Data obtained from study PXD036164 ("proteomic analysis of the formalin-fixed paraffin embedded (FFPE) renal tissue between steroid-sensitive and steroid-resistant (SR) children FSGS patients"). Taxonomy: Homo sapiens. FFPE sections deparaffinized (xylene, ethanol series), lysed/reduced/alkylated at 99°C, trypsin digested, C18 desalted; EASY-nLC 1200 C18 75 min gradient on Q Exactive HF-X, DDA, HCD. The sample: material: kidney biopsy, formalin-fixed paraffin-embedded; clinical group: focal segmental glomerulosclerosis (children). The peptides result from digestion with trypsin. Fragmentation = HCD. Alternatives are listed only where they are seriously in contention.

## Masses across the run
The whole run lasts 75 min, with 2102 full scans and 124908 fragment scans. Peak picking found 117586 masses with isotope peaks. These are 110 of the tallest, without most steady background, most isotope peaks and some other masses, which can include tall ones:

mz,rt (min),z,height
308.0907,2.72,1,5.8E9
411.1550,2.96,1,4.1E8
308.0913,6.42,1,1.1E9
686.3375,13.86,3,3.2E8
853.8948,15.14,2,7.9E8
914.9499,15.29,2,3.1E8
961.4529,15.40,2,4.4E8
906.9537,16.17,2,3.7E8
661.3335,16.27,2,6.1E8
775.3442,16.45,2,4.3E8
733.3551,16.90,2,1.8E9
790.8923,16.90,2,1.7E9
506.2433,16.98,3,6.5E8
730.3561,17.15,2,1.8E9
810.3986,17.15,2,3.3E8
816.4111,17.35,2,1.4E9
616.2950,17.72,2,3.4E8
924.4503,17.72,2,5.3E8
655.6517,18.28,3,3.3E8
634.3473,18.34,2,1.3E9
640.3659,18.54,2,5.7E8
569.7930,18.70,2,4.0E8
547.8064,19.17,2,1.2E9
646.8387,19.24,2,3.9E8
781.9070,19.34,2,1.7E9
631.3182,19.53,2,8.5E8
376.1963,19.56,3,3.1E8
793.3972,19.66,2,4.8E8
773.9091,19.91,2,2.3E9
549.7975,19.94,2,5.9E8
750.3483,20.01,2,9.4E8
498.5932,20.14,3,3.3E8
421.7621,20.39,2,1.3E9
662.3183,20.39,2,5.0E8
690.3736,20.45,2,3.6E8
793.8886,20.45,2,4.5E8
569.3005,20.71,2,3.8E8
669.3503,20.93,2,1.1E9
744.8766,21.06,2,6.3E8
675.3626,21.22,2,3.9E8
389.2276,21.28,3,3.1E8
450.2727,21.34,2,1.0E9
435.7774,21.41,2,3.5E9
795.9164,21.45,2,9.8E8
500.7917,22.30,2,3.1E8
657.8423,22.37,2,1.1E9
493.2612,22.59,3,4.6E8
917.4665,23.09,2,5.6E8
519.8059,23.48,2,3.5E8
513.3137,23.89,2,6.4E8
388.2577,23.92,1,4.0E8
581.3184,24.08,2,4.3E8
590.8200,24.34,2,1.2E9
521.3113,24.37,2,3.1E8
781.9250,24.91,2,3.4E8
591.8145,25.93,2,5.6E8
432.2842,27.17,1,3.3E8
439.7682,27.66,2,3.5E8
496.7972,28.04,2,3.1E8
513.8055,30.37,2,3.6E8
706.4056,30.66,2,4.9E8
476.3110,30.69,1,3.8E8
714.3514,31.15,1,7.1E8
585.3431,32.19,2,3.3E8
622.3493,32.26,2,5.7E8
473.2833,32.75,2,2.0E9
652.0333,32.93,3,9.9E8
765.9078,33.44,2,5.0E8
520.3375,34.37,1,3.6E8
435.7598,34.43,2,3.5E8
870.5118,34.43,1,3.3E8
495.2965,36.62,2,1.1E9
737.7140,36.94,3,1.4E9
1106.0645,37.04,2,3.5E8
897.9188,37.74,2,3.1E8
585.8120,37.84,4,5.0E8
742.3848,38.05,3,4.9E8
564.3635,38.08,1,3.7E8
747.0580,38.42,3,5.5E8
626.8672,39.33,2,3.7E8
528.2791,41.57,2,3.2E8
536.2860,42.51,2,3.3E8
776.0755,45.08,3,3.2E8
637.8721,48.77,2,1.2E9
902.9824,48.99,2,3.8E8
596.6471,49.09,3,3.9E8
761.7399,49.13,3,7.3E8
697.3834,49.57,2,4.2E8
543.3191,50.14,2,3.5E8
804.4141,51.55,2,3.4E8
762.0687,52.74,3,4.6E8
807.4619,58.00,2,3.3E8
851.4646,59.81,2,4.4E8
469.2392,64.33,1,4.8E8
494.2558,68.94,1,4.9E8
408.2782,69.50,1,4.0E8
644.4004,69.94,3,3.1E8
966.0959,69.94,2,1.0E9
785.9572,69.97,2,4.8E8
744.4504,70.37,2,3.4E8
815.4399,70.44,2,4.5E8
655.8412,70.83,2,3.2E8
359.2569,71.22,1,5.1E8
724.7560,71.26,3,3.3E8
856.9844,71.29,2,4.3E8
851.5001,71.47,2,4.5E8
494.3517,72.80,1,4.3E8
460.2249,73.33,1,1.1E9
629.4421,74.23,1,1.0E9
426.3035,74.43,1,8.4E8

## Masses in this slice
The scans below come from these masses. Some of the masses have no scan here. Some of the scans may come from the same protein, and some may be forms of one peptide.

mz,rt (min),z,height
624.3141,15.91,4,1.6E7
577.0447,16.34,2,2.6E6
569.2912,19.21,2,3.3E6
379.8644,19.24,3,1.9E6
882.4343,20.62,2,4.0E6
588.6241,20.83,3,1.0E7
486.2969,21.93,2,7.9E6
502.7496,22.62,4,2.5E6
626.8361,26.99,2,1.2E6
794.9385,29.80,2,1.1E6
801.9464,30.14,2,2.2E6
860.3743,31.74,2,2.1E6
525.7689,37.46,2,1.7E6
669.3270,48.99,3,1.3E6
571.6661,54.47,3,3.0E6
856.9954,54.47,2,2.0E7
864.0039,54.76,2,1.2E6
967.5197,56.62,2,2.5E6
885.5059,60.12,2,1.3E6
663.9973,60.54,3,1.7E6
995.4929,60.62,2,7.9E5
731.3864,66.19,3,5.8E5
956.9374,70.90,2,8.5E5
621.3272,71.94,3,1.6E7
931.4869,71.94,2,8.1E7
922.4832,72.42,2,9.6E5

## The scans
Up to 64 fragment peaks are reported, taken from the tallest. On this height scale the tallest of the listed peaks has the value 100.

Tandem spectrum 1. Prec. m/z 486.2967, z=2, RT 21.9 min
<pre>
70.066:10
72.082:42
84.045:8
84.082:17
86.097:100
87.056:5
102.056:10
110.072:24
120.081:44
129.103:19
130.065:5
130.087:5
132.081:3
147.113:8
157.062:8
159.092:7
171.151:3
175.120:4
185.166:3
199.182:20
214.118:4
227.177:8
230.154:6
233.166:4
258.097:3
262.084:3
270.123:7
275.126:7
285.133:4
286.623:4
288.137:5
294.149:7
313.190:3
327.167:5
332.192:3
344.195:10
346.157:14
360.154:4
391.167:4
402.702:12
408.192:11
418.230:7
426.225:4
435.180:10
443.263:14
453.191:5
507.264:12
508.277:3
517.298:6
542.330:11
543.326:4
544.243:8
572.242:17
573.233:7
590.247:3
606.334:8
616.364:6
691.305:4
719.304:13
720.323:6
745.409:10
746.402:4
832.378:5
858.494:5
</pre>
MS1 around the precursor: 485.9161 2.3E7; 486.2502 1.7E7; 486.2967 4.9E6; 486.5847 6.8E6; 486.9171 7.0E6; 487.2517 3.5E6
Fragment assignments: 86.097 imm. L/I; 72.082 imm. V; 199.182 a2; 129.103 y1-H2O; 84.082 imm. K-NH3; 745.409 y6; 102.056 imm. E; 147.113 y1; 84.045 imm. E-H2O; 227.177 b2; 418.230 y3; 517.298 y4; 616.364 y5; 858.494 y7; 130.087 y1-NH3
Suggested sequence: ILEVVK(+27.99)DK
Chance of being right: 0.75
Could also be: n/a
From: Cytochrome c oxidase subunit 5A, mitochondrial (COX5A, P20674), if the peptide is right

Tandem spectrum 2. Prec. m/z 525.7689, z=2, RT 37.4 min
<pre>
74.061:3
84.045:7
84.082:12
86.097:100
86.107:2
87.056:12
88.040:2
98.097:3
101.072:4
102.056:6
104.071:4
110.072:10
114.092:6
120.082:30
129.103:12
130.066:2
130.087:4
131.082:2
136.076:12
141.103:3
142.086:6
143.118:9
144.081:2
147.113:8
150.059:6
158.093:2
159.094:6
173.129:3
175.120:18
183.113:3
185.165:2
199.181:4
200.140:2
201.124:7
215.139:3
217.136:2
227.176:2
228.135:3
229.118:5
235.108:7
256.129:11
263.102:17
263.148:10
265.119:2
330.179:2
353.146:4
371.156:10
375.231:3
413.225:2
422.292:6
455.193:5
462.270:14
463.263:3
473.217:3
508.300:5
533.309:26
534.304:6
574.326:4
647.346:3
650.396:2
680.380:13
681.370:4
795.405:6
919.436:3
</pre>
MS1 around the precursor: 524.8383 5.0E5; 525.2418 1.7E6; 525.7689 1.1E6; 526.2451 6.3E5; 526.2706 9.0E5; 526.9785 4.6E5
Fragment assignments: 86.097 imm. L/I; 120.082 imm. F; 533.309 y5; 175.120 y1; 263.102 internal-DF; 462.270 y4; 680.380 y6; 87.056 imm. N; 256.129 b2; 371.156 b3; 235.108 internal-DF-CO; 201.124 internal-TV; 142.086 b1; 114.092 a1; 795.405 y7; 353.146 b3-H2O; 74.061 imm. T; 375.231 y3; 228.135 a2; 173.129 internal-TV-CO; 183.113 internal-TV-H2O; 158.093 y1-NH3; 88.040 imm. D
Suggested sequence: (+27.99)-LNDFASTVR
Chance of being right: 0.85
Could also be: n/a
From: Cytochrome c oxidase subunit 5A, mitochondrial (COX5A, P20674)

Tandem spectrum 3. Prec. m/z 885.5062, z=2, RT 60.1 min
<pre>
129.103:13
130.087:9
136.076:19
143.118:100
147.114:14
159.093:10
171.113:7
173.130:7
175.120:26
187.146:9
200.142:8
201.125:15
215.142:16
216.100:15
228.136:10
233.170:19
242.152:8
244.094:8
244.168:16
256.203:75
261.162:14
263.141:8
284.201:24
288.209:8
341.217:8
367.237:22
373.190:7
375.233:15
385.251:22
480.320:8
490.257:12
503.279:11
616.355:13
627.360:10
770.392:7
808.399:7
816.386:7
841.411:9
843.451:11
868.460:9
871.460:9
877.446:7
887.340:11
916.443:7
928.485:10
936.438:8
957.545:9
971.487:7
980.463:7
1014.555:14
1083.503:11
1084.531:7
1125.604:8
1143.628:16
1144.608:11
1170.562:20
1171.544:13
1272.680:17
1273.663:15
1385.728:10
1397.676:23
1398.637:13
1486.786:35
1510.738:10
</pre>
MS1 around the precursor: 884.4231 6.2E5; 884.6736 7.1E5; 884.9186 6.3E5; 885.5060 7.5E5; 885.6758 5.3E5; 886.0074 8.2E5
Fragment assignments: 143.118 a1; 256.203 a2; 1486.786 y14; 284.201 b2; 385.251 b3; 367.237 b3-H2O; 1272.680 y12; 215.142 internal-IT; 244.168 y2; 1143.628 y11; 147.114 y1; 616.355 y6; 129.103 y1-H2O; 503.279 y5; 627.360 b5; 1385.728 y13; 187.146 internal-IT-CO; 130.087 y1-NH3; 957.545 y9; 480.320 b4-H2O; 1125.604 y11-H2O; 171.113 b1
Suggested sequence: (+57.02)-IITLEEGDIILTGTPK
Chance of being right: 0.80
Could also be: n/a
From: Oxaloacetate tautomerase FAHD1, mitochondrial (FAHD1, Q6P587), if the peptide is right

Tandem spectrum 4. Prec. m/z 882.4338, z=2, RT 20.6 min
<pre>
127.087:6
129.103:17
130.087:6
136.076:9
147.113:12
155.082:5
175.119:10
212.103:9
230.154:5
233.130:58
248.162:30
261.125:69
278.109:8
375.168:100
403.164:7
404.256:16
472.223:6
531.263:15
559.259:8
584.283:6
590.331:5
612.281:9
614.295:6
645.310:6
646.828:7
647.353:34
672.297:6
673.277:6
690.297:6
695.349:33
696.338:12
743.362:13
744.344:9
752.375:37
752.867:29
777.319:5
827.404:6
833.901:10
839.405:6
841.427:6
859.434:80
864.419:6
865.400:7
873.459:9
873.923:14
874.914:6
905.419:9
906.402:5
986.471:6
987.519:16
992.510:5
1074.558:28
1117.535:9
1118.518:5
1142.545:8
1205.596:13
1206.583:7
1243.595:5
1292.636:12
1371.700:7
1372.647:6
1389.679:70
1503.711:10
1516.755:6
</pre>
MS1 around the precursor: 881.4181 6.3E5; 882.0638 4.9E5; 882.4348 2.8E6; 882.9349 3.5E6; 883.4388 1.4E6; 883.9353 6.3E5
Fragment assignments: 375.168 b3; 859.434 y8; 1389.679 y13; 261.125 b2; 233.130 a2; 752.375 y14++; 647.353 y6; 695.349 y13++; 248.162 y2; 1074.558 y10; 129.103 y1-H2O; 987.519 y9; 404.256 y4; 531.263 internal-PSMSK; 873.923 p-NH3++; 1205.596 y11; 743.362 y14-H2O++; 1292.636 y12; 147.113 y1; 1503.711 y14; 833.901 y15++; 905.419 b8; 136.076 imm. Y; 612.281 internal-PDGWGV; 212.103 internal-NP; 559.259 b5; 403.164 internal-PSMS; 646.828 y12++; 472.223 b4; 673.277 b6-NH3; 841.427 y8-H2O; 690.297 b6; 130.087 y1-NH3; 1372.647 y13-NH3; 672.297 b12-NH3++; 230.154 y2-H2O; 590.331 y5; 777.319 b7
Suggested sequence: PYNPSMSKPDGWGVTK
Chance of being right: 0.99
Could also be: n/a
From: Betaine--homocysteine S-methyltransferase 1 (BHMT, Q93088)

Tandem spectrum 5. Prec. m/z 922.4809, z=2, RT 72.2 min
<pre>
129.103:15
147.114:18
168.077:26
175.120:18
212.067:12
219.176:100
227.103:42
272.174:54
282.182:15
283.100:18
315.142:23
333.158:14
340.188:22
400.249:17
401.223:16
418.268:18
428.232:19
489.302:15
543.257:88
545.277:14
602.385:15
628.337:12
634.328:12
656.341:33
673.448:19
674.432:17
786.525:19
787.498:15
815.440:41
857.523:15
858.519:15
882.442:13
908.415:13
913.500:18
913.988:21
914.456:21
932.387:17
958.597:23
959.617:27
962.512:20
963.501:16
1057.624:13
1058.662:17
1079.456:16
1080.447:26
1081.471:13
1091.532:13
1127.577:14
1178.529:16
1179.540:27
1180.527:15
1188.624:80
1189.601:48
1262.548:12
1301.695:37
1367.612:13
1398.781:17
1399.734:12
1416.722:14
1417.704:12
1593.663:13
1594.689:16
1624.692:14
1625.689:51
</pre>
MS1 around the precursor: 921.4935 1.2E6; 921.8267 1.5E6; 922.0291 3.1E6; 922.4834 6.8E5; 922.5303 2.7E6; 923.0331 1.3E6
Fragment assignments: 543.257 b5; 1188.624 y10; 272.174 y2; 815.440 y7; 1301.695 y11; 656.341 b6; 168.077 b2-H2O; 315.142 b3-H2O; 340.188 internal-LPE; 962.512 y8; 428.232 b4-H2O; 175.120 y1; 333.158 b3; 882.442 b8
Suggested sequence: QGFID(-18.01)LPEFPFGLEPR
Chance of being right: 0.40
Could also be: n/a
From: Betaine--homocysteine S-methyltransferase 1 (BHMT, Q93088), if the peptide is right

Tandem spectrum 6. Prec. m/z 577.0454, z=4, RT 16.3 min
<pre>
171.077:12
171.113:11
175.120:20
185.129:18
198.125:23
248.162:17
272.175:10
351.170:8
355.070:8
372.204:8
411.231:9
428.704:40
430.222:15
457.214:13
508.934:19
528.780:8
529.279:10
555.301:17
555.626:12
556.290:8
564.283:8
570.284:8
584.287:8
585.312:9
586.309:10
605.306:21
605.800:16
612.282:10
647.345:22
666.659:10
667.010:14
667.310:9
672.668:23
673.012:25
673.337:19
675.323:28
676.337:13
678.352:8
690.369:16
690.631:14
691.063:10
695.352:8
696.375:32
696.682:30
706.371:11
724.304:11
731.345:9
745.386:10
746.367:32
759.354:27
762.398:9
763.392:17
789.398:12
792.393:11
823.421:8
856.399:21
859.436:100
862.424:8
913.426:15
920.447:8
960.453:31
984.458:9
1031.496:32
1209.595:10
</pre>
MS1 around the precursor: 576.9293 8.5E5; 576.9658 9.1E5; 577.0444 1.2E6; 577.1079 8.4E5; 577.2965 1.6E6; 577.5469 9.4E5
Fragment assignments: 859.436 b8; 675.323 y12++; 647.345 y6; 185.129 b2; 248.162 y2; 430.222 b8++; 745.386 b7; 731.345 y20+++; 862.424 y15++; 695.352 b13++
Suggested sequence: IASGRPYNPSMSKPD(+57.02)GWGVTK
Chance of being right: 0.20
Could also be: IASGRPYNPSM(+57.02)SKPDGWGVTK, 0.10; IASGRPYNPSMSK(+57.02)PDGWGVTK, 0.05
These differ only in where the modification sits.
From: Betaine--homocysteine S-methyltransferase 1 (BHMT, Q93088), if the peptide is right

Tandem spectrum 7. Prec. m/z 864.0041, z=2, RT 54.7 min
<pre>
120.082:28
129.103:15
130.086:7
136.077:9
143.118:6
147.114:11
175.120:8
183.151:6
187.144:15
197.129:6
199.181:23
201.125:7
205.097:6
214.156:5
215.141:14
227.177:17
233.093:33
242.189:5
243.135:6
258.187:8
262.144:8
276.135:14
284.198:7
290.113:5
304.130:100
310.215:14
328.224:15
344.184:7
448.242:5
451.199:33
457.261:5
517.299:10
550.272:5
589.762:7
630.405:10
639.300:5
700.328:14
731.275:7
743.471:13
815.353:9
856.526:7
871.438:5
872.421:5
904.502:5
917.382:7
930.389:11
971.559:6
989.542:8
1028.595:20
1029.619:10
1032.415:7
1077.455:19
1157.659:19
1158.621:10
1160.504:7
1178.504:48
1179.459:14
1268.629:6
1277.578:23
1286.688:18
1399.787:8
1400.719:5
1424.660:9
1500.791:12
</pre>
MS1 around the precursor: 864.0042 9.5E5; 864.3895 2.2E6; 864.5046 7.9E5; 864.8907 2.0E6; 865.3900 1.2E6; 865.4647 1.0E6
Fragment assignments: -
Suggested sequence: no reliable match

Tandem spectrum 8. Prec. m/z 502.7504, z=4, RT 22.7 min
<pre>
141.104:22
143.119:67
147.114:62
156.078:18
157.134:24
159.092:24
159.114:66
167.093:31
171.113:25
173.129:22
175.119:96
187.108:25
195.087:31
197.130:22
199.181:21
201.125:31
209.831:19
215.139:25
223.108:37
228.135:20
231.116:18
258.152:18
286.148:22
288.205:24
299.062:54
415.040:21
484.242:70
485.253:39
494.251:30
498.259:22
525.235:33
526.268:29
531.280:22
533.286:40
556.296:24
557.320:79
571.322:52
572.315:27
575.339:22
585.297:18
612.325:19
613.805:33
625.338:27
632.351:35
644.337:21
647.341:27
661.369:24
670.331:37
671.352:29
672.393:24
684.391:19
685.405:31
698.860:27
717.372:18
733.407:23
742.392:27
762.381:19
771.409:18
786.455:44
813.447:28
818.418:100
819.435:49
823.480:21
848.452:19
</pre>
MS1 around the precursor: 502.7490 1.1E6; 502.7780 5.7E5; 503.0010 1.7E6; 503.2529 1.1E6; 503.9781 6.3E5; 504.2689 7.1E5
Fragment assignments: 175.119 y1; 557.320 y4; 786.455 y6; 613.805 y9++; 685.405 y5; 167.093 a2; 195.087 b2; 698.860 y11++; 159.092 imm. W; 556.296 y8++; 762.381 y13-NH3++
Suggested sequence: HGSWGSGLDMH(+57.02)TKPWVR
Chance of being right: 0.60
Could also be: HGSWGSGLDM(+57.02)HTKPWVR, 0.10
These differ only in where the modification sits.
From: Betaine--homocysteine S-methyltransferase 1 (BHMT, Q93088), if the peptide is right

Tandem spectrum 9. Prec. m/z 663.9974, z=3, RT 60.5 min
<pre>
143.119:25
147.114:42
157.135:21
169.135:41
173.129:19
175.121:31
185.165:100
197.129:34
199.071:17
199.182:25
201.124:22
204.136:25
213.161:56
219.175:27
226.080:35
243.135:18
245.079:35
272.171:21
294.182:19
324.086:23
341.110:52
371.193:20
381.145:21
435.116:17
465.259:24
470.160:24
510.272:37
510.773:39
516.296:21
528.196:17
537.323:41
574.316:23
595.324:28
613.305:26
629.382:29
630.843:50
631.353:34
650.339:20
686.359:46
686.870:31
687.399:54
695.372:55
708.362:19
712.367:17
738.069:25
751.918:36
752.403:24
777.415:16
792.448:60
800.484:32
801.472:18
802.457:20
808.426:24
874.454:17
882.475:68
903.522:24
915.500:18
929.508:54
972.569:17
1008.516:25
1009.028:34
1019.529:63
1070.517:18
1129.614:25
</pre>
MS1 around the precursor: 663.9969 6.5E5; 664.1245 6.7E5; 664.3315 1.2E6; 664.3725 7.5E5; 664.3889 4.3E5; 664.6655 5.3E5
Fragment assignments: 882.475 y8; 1019.529 y9; 695.372 y13++; 341.110 b3-H2O; 630.843 y12++; 686.359 y13-H2O++; 147.114 y1; 510.773 y9++ 13C; 510.272 y9++; 751.918 y14++; 226.080 b2-H2O; 595.324 y11++; 613.305 y5; 470.160 b4-H2O; 808.426 y7-NH3; 371.193 internal-IEAG; 294.182 y2; 712.367 y6
Suggested sequence: ENDEIEAGIHGLVSMTFK
Chance of being right: 0.99
Could also be: n/a
From: Oxaloacetate tautomerase FAHD1, mitochondrial (FAHD1, Q6P587)

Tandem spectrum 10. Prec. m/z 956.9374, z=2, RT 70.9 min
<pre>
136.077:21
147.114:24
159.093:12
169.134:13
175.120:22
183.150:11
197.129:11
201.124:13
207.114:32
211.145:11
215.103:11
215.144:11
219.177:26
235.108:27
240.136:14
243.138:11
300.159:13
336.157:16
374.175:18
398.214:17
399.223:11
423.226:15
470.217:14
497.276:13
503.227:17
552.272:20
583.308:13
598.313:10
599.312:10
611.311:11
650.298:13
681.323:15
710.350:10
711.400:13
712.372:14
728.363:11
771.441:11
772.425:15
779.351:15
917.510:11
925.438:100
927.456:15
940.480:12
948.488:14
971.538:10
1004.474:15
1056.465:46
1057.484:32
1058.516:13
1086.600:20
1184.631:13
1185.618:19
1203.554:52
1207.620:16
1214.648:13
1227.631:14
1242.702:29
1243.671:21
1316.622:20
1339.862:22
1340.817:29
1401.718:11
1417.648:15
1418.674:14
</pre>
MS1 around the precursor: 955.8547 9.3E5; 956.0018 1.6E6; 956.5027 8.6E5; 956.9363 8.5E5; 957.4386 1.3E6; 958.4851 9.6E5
Fragment assignments: 925.438 y7; 1203.554 y9; 1056.465 y8; 207.114 a2; 235.108 b2; 147.114 y1; 1316.622 y10; 552.272 y4; 374.175 internal-PFE; 336.157 b3; 681.323 y5; 423.226 y3; 1417.648 y11; 650.298 y10-NH3++
Suggested sequence: SFTC(+57.02)TLFMPFEEFEK
Chance of being right: 0.99
Could also be: n/a
From: Kynurenine 3-monooxygenase (KMO, O15229)

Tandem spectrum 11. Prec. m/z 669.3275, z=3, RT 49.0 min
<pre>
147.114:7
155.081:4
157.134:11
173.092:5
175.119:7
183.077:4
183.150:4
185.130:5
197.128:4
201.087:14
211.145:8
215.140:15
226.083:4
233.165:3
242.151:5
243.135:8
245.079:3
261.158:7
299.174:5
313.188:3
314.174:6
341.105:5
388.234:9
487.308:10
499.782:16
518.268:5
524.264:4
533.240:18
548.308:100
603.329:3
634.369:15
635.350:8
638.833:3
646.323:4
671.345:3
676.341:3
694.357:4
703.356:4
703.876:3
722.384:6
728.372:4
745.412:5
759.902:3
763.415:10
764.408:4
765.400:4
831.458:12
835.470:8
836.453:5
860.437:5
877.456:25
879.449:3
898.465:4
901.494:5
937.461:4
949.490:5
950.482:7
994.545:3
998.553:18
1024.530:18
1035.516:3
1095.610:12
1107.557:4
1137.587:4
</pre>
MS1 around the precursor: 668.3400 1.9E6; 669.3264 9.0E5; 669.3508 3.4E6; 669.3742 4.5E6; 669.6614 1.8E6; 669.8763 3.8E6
Relative to scan 9, the neutral mass is about 15.99 Da heavier. Shared peaks include that scan's y1. Shifted by that mass, divided by the ion's charge: scan 9's y6 to 728.372, y8 to 898.465, y9 to 1035.516, y9++ to 518.268, y11++ to 603.329.
Fragment assignments: 147.114 y1; 518.268 y9++; 341.105 b3-H2O; 898.465 y8; 524.264 y4-H2O; 728.372 y6; 703.356 y13++; 694.357 y13-H2O++; 226.083 b2-H2O; 603.329 y11++; 759.902 y14++; 1035.516 y9; 638.833 y12++
Suggested sequence: ENDEIEAGIHGLVSM(+15.99)TFK
Chance of being right: 0.90
Could also be: n/a
From: Oxaloacetate tautomerase FAHD1, mitochondrial (FAHD1, Q6P587)
Likely also present: ELPPGVEELLNK [z=2] - 243.135 b2; 745.412 y6; 901.494 y8; 998.553 y9; 1095.610 y10

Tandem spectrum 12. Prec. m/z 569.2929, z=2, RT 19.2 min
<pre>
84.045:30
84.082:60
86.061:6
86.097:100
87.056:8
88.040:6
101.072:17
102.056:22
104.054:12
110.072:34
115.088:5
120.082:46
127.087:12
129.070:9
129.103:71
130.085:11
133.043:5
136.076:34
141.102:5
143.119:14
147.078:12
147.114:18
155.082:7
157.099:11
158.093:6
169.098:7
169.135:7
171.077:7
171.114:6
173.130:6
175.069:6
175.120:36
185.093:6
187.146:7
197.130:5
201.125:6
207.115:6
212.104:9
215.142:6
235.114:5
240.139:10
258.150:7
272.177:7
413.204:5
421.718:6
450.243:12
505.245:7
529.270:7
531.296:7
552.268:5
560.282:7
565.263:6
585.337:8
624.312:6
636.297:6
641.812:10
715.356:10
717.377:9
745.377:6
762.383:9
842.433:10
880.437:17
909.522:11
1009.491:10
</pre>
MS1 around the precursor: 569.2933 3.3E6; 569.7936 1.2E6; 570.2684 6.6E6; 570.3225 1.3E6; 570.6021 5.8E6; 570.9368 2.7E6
Fragment assignments: 86.097 imm. L/I; 84.082 imm. K-NH3; 175.120 y1; 136.076 imm. Y; 84.045 imm. E-H2O; 102.056 imm. E; 880.437 y6; 1009.491 y7; 240.139 b2-H2O; 717.377 y5; 87.056 imm. N; 258.150 b2; 531.296 y4; 560.282 p-H2O++; 505.245 y7++; 158.093 y1-NH3
Suggested sequence: KEYWENLR
Chance of being right: 0.99
Could also be: n/a
From: Betaine--homocysteine S-methyltransferase 1 (BHMT, Q93088)

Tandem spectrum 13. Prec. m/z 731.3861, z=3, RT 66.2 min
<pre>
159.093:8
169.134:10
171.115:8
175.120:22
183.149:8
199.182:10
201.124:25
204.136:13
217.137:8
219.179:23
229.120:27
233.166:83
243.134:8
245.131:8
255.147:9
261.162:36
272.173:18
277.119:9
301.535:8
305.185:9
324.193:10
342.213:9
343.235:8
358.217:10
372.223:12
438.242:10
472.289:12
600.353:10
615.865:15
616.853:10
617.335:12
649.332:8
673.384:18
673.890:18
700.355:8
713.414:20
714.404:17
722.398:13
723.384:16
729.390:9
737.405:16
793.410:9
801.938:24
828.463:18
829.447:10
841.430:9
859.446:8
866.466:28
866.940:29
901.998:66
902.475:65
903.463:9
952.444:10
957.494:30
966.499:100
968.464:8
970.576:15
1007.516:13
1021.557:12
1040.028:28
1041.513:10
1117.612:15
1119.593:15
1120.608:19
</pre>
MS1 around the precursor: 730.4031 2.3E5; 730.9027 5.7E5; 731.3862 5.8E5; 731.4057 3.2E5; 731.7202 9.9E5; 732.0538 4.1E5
Fragment assignments: 966.499 y16++; 233.166 a2; 261.162 b2; 957.494 y16-H2O++; 866.466 y14++; 1040.028 y17++; 229.120 internal-DL; 201.124 internal-SL; 801.938 y13++; 175.120 y1; 828.463 y7; 272.173 y2; 673.890 y11++ 13C; 673.384 y11++; 737.405 y12++; 615.865 y10++; 970.576 y8; 472.289 y4; 600.353 y5; 255.147 y2-NH3; 793.410 y13-NH3++; 277.119 internal-FE
Suggested sequence: LFEAEEQDLFK(+14.02)DIQSLPR
Chance of being right: 0.90
Could also be: n/a
From: EH domain-containing protein 1 (EHD1, Q9H4M9)

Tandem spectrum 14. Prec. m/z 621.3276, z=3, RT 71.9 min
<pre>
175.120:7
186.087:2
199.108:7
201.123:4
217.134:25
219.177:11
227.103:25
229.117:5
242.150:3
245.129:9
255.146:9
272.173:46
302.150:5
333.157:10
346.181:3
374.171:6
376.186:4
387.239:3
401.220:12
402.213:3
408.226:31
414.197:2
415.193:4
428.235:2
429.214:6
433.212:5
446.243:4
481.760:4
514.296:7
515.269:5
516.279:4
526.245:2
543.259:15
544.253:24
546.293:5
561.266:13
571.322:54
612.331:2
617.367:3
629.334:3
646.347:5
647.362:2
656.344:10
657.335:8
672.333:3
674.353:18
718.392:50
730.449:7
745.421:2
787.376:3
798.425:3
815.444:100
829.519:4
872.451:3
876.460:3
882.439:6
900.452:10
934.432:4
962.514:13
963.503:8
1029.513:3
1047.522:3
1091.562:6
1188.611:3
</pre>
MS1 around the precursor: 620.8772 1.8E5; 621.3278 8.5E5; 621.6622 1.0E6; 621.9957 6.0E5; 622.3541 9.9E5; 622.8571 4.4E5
Fragment assignments: 815.444 y7; 571.322 y5; 718.392 y6; 272.173 y2; 408.226 y7++; 227.103 internal-PE; 217.134 internal-FP-CO; 674.353 b6; 543.259 b5-H2O; 962.514 y8; 561.266 b5; 401.220 y3; 656.344 b6-H2O; 900.452 b8; 333.157 b3; 245.129 internal-FP; 255.146 y2-NH3; 199.108 internal-PE-CO; 175.120 y1; 514.296 y4; 374.171 internal-PEF; 882.439 b8-H2O; 429.214 b4-NH3; 1091.562 y9; 302.150 internal-PFG; 229.117 internal-ID; 433.212 internal-GFID; 446.243 b4; 481.760 y8++; 376.186 internal-FID; 201.123 internal-ID-CO; 1188.611 y10; 798.425 y7-NH3; 1047.522 b9; 872.451 a8; 1029.513 b9-H2O; 186.087 b2; 428.235 b4-H2O
Suggested sequence: QGFIDLPEFPFGLEPR
Chance of being right: 0.99
Could also be: n/a
From: Betaine--homocysteine S-methyltransferase 1 (BHMT, Q93088)

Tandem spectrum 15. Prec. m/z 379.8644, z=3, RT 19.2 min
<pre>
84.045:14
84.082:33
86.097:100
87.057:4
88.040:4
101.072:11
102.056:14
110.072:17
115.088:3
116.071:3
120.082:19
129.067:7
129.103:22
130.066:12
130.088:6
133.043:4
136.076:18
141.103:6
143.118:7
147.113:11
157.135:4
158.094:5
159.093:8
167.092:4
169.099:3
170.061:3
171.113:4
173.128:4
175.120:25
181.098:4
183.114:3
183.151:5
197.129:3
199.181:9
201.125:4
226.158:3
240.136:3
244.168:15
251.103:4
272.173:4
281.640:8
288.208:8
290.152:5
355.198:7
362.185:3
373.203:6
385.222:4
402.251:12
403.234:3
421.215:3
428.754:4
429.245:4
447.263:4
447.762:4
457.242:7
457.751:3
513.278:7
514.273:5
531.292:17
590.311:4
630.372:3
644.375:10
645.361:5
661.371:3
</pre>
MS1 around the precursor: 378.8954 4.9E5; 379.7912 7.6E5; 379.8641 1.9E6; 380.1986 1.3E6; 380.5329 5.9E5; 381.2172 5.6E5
Fragment assignments: 86.097 imm. L/I; 84.082 imm. K-NH3; 175.120 y1; 136.076 imm. Y; 531.292 y4; 102.056 imm. E; 84.045 imm. E-H2O; 402.251 y3; 159.093 imm. W; 288.208 y2; 513.278 y4-H2O; 514.273 y4-NH3; 158.094 y1-NH3; 87.057 imm. N; 385.222 y3-NH3; 421.215 b3; 240.136 b2-H2O
Suggested sequence: KEYWENLR
Chance of being right: 0.99
Could also be: n/a
From: Betaine--homocysteine S-methyltransferase 1 (BHMT, Q93088)

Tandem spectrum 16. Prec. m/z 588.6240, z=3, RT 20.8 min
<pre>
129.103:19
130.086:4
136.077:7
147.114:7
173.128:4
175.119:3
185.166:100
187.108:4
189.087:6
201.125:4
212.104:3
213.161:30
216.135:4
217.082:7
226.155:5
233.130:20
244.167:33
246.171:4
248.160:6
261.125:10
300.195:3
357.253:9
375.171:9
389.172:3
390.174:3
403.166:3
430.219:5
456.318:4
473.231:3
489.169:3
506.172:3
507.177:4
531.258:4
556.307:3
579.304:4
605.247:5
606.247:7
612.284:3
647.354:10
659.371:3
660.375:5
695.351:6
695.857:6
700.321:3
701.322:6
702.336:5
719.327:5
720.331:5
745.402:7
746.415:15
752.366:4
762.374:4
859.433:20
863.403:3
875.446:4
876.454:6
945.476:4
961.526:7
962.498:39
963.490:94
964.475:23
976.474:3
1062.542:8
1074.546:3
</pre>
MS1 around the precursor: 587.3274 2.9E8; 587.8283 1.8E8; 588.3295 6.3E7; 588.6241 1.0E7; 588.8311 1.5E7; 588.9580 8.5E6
The same neutral mass as scan 4, in a different charge state and at about the same time. Shared peaks include scan 4's b3, y1, y2, y6, y8, y10, y13++ and y14++.
Fragment assignments: 233.130 a2; 859.433 y8; 129.103 y1-H2O; 261.125 b2; 647.354 y6; 375.171 b3; 136.077 imm. Y; 147.114 y1; 695.857 y13++ 13C; 248.160 y2; 695.351 y13++; 430.219 y8++; 762.374 y7; 752.366 y14++; 130.086 y1-NH3; 1074.546 y10; 700.321 b13-H2O++
Suggested sequence: PYNPSMSKPDGWGVTK
Chance of being right: 0.99
Could also be: n/a
From: Betaine--homocysteine S-methyltransferase 1 (BHMT, Q93088)

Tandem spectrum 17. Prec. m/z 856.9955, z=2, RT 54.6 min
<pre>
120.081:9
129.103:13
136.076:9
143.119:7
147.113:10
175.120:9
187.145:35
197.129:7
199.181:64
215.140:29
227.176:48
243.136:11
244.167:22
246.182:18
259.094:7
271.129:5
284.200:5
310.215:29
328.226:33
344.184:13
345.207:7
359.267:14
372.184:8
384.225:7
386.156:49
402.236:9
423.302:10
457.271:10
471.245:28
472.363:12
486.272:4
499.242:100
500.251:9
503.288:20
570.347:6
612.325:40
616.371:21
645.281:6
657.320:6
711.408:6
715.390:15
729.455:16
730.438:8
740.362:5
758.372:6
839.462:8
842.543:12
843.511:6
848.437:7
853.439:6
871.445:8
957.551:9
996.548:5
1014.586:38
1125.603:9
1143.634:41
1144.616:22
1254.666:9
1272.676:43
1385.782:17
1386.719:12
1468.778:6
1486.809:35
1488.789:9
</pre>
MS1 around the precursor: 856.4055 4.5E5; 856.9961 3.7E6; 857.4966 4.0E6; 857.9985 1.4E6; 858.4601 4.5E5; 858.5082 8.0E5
Fragment assignments: 199.181 a2; 227.176 b2; 1272.676 y12; 1143.634 y11; 1014.586 y10; 187.145 internal-IT-CO; 1486.809 y14; 328.226 b3; 310.215 b3-H2O; 215.140 internal-IT; 244.167 y2; 616.371 y6; 503.288 y5; 729.455 y7; 344.184 internal-TLE; 129.103 y1-H2O; 842.543 y8; 243.136 internal-LE; 147.113 y1; 457.271 internal-ITLE; 423.302 b4-H2O; 1254.666 y12-H2O; 402.236 y4; 871.445 b8; 197.129 internal-IT-H2O; 384.225 y4-H2O; 259.094 internal-EE; 570.347 b5; 1468.778 y14-H2O; 853.439 b8-H2O
Suggested sequence: IITLEEGDIILTGTPK
Chance of being right: 0.99
Could also be: n/a
From: Oxaloacetate tautomerase FAHD1, mitochondrial (FAHD1, Q6P587)

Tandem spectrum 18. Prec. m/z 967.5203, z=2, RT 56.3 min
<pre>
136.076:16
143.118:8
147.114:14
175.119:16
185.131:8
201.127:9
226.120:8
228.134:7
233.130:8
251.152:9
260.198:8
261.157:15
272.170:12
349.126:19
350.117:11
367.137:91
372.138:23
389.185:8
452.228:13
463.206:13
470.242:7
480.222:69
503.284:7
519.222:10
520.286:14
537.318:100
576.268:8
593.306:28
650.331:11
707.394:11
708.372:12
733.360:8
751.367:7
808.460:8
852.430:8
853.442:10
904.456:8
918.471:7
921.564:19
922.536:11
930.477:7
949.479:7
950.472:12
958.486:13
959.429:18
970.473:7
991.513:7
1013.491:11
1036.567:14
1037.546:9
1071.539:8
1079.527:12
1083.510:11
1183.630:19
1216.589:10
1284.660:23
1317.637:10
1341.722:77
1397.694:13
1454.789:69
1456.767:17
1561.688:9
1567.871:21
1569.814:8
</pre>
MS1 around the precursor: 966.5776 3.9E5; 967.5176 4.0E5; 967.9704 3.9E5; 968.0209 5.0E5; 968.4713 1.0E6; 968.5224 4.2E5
Fragment assignments: 537.318 y5; 367.137 b3; 1341.722 y13; 480.222 b4; 1454.789 y14; 593.306 b5; 1567.871 y15; 921.564 y9; 349.126 b3-H2O; 1183.630 y11; 175.119 y1; 1036.567 y10; 520.286 y5-NH3; 1397.694 b13; 958.486 p-H2O++; 272.170 y2; 650.331 b6; 576.268 b5-NH3; 808.460 y8; 733.360 b7-H2O; 751.367 b7
Suggested sequence: DNHLLGTFDLTGIPPAPR
Chance of being right: 0.99
Could also be: n/a
From: Endoplasmic reticulum chaperone BiP (HSPA5, P11021)

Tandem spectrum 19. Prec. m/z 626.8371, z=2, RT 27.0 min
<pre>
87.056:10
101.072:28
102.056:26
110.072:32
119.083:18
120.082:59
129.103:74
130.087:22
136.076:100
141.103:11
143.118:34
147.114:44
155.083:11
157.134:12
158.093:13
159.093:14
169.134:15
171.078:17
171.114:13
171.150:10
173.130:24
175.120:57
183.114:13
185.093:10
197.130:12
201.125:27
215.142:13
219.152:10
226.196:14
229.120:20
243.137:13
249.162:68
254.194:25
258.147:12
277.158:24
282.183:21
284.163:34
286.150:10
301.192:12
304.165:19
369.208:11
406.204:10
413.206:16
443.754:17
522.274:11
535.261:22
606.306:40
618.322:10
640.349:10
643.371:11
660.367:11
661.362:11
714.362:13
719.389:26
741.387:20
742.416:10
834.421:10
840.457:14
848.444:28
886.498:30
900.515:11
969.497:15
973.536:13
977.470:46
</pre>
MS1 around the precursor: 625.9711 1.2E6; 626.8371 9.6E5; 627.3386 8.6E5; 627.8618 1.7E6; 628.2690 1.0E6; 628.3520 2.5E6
Fragment assignments: 129.103 y1-H2O; 147.114 y1; 284.163 b3; 110.072 imm. H; 101.072 imm. Q; 102.056 imm. E; 130.087 y1-NH3; 741.387 y6; 413.206 b4; 969.497 y8; 840.457 y7; 258.147 y2-NH3; 618.322 p-NH3++; 185.093 b2; 640.349 y5
Suggested sequence: (+27.99)-GVVEVTHDLQK
Chance of being right: 0.75
Could also be: n/a
From: Serpin H1 (SERPINH1, P50454), if the peptide is right

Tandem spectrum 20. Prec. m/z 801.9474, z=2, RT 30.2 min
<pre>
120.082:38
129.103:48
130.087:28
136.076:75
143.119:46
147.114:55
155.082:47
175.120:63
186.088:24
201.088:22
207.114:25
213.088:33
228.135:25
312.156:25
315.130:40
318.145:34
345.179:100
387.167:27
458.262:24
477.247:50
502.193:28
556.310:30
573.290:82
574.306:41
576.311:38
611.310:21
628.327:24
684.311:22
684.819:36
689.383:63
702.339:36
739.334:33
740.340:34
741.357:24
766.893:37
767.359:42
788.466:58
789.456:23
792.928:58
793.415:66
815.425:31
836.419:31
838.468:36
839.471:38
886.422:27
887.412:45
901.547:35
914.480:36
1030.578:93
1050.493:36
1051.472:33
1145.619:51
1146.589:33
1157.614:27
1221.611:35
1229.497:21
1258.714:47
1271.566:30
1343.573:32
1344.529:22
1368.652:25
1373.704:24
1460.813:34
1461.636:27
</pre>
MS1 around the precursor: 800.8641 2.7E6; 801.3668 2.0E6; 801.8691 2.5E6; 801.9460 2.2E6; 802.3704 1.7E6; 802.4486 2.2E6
Fragment assignments: 345.179 b3; 1030.578 y10; 573.290 b5; 793.415 p-NH3++; 175.120 y1; 689.383 y7; 792.928 p-H2O++; 788.466 y8; 1145.619 y11; 477.247 y5; 1258.714 y12; 576.311 y6; 702.339 b6; 914.480 b8; 901.547 y9; 815.425 b7; 1373.704 y13; 458.262 b4; 684.311 b6-H2O
Suggested sequence: K(+14.02)SDIDEIVLVGGSTR
Chance of being right: 0.65
Could also be: KSD(+14.02)IDEIVLVGGSTR, 0.25
These differ only in where the modification sits.
From: Endoplasmic reticulum chaperone BiP (HSPA5, P11021)

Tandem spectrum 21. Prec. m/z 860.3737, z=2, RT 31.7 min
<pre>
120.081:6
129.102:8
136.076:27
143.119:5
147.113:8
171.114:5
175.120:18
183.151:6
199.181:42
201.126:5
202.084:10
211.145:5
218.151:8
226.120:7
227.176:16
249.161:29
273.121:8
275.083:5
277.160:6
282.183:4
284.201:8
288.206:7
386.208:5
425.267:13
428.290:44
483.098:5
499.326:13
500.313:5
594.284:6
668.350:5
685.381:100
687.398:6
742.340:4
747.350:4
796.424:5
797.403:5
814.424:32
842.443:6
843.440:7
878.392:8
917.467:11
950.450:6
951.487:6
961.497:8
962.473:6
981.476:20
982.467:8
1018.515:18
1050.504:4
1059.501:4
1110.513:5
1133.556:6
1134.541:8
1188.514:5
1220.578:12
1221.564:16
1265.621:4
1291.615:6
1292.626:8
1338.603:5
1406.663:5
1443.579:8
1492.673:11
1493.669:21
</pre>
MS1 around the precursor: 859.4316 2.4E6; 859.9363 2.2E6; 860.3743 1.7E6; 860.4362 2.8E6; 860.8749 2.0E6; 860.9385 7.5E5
Fragment assignments: 685.381 y5; 814.424 y6; 249.161 a2; 136.076 imm. Y; 175.120 y1; 1018.515 y8; 425.267 y3; 1443.579 y12; 961.497 y7; 288.206 y2; 120.081 imm. F; 277.160 b2; 796.424 y6-H2O; 668.350 y5-NH3; 275.083 internal-GGC(+57.02); 797.403 y6-NH3
Suggested sequence: YIGGC(+57.02)C(+47.98)GFEPYHIR
Chance of being right: 0.85
Could also be: n/a
From: Betaine--homocysteine S-methyltransferase 1 (BHMT, Q93088) (or a close relative)

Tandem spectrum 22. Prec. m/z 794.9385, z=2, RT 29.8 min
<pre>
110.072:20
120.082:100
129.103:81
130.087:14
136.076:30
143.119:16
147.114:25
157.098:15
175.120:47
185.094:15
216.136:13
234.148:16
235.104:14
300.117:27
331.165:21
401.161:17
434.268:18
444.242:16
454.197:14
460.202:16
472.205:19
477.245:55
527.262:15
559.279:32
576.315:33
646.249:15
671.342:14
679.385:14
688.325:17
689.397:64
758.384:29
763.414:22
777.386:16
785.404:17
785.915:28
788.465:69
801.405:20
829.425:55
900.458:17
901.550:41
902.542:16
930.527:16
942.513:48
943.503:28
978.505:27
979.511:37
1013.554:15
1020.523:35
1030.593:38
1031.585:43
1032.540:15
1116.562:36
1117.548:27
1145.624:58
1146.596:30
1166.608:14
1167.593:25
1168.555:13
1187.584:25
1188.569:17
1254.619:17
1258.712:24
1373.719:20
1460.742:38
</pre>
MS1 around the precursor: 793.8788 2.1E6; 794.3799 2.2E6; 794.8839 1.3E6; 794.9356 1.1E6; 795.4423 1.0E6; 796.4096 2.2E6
Fragment assignments: 788.465 y8; 689.397 y7; 1145.624 y11; 477.245 y5; 175.120 y1; 901.550 y9; 1030.593 y10; 1460.742 y14; 576.315 y6; 559.279 b5; 785.915 p-H2O++; 1258.712 y12; 331.165 b3; 1373.719 y13; 801.405 b7; 688.325 b6; 900.458 b8; 444.242 b4; 1013.554 b9; 216.136 b2
Suggested sequence: KSDIDEIVLVGGSTR
Chance of being right: 0.99
Could also be: n/a
From: Endoplasmic reticulum chaperone BiP (HSPA5, P11021)

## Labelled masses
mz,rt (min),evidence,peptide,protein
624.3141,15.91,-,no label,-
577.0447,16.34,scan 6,IASGRPYNPSMSKPD(+57.02)GWGVTK (only a guess),"BHMT, if the peptide is right"
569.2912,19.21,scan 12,KEYWENLR,BHMT
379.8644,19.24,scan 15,KEYWENLR,BHMT
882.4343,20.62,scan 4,PYNPSMSKPDGWGVTK,BHMT
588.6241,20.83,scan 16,PYNPSMSKPDGWGVTK,BHMT
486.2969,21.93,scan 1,ILEVVK(+27.99)DK (uncertain),"COX5A, if the peptide is right"
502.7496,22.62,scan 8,HGSWGSGLDMH(+57.02)TKPWVR (uncertain),"BHMT, if the peptide is right"
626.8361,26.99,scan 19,(+27.99)-GVVEVTHDLQK (uncertain),"SERPINH1, if the peptide is right"
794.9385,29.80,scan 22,KSDIDEIVLVGGSTR,HSPA5
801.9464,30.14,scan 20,K(+14.02)SDIDEIVLVGGSTR (site uncertain),HSPA5
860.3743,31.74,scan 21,YIGGC(+57.02)C(+47.98)GFEPYHIR,BHMT (or a close relative)
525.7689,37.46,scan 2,(+27.99)-LNDFASTVR,COX5A
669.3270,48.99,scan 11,ENDEIEAGIHGLVSM(+15.99)TFK,FAHD1
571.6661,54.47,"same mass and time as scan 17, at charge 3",IITLEEGDIILTGTPK,FAHD1
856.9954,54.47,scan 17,IITLEEGDIILTGTPK,FAHD1
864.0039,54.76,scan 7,no label,-
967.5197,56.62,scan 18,DNHLLGTFDLTGIPPAPR,HSPA5
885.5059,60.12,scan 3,(+57.02)-IITLEEGDIILTGTPK (uncertain),"FAHD1, if the peptide is right"
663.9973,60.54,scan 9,ENDEIEAGIHGLVSMTFK,FAHD1
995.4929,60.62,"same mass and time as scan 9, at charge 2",ENDEIEAGIHGLVSMTFK,FAHD1
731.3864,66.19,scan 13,LFEAEEQDLFK(+14.02)DIQSLPR,EHD1
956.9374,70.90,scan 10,SFTC(+57.02)TLFMPFEEFEK,KMO
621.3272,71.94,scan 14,QGFIDLPEFPFGLEPR,BHMT
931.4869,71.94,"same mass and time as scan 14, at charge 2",QGFIDLPEFPFGLEPR,BHMT
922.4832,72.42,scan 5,QGFID(-18.01)LPEFPFGLEPR (only a guess),"BHMT, if the peptide is right"

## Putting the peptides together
- Scans 4, 12, 14, 15, 16 and 21: 4 peptides of Betaine--homocysteine S-methyltransferase 1 (BHMT, Q93088). These scans cover residues 259-274, 295-308, 349-356 and 362-377 of its 406 residues. 1 of the peptides could also come from a close relative. Scans 5, 6 and 8 may belong here too.
- Scans 9, 11 and 17: 2 peptides of Oxaloacetate tautomerase FAHD1, mitochondrial (FAHD1, Q6P587). These scans cover residues 176-191 and 198-215 of its 221 residues. Scan 3 may belong here too.
- Scans 18, 20 and 22: 2 peptides of Endoplasmic reticulum chaperone BiP (HSPA5, P11021). These scans cover residues 353-367 and 475-492 of its 654 residues.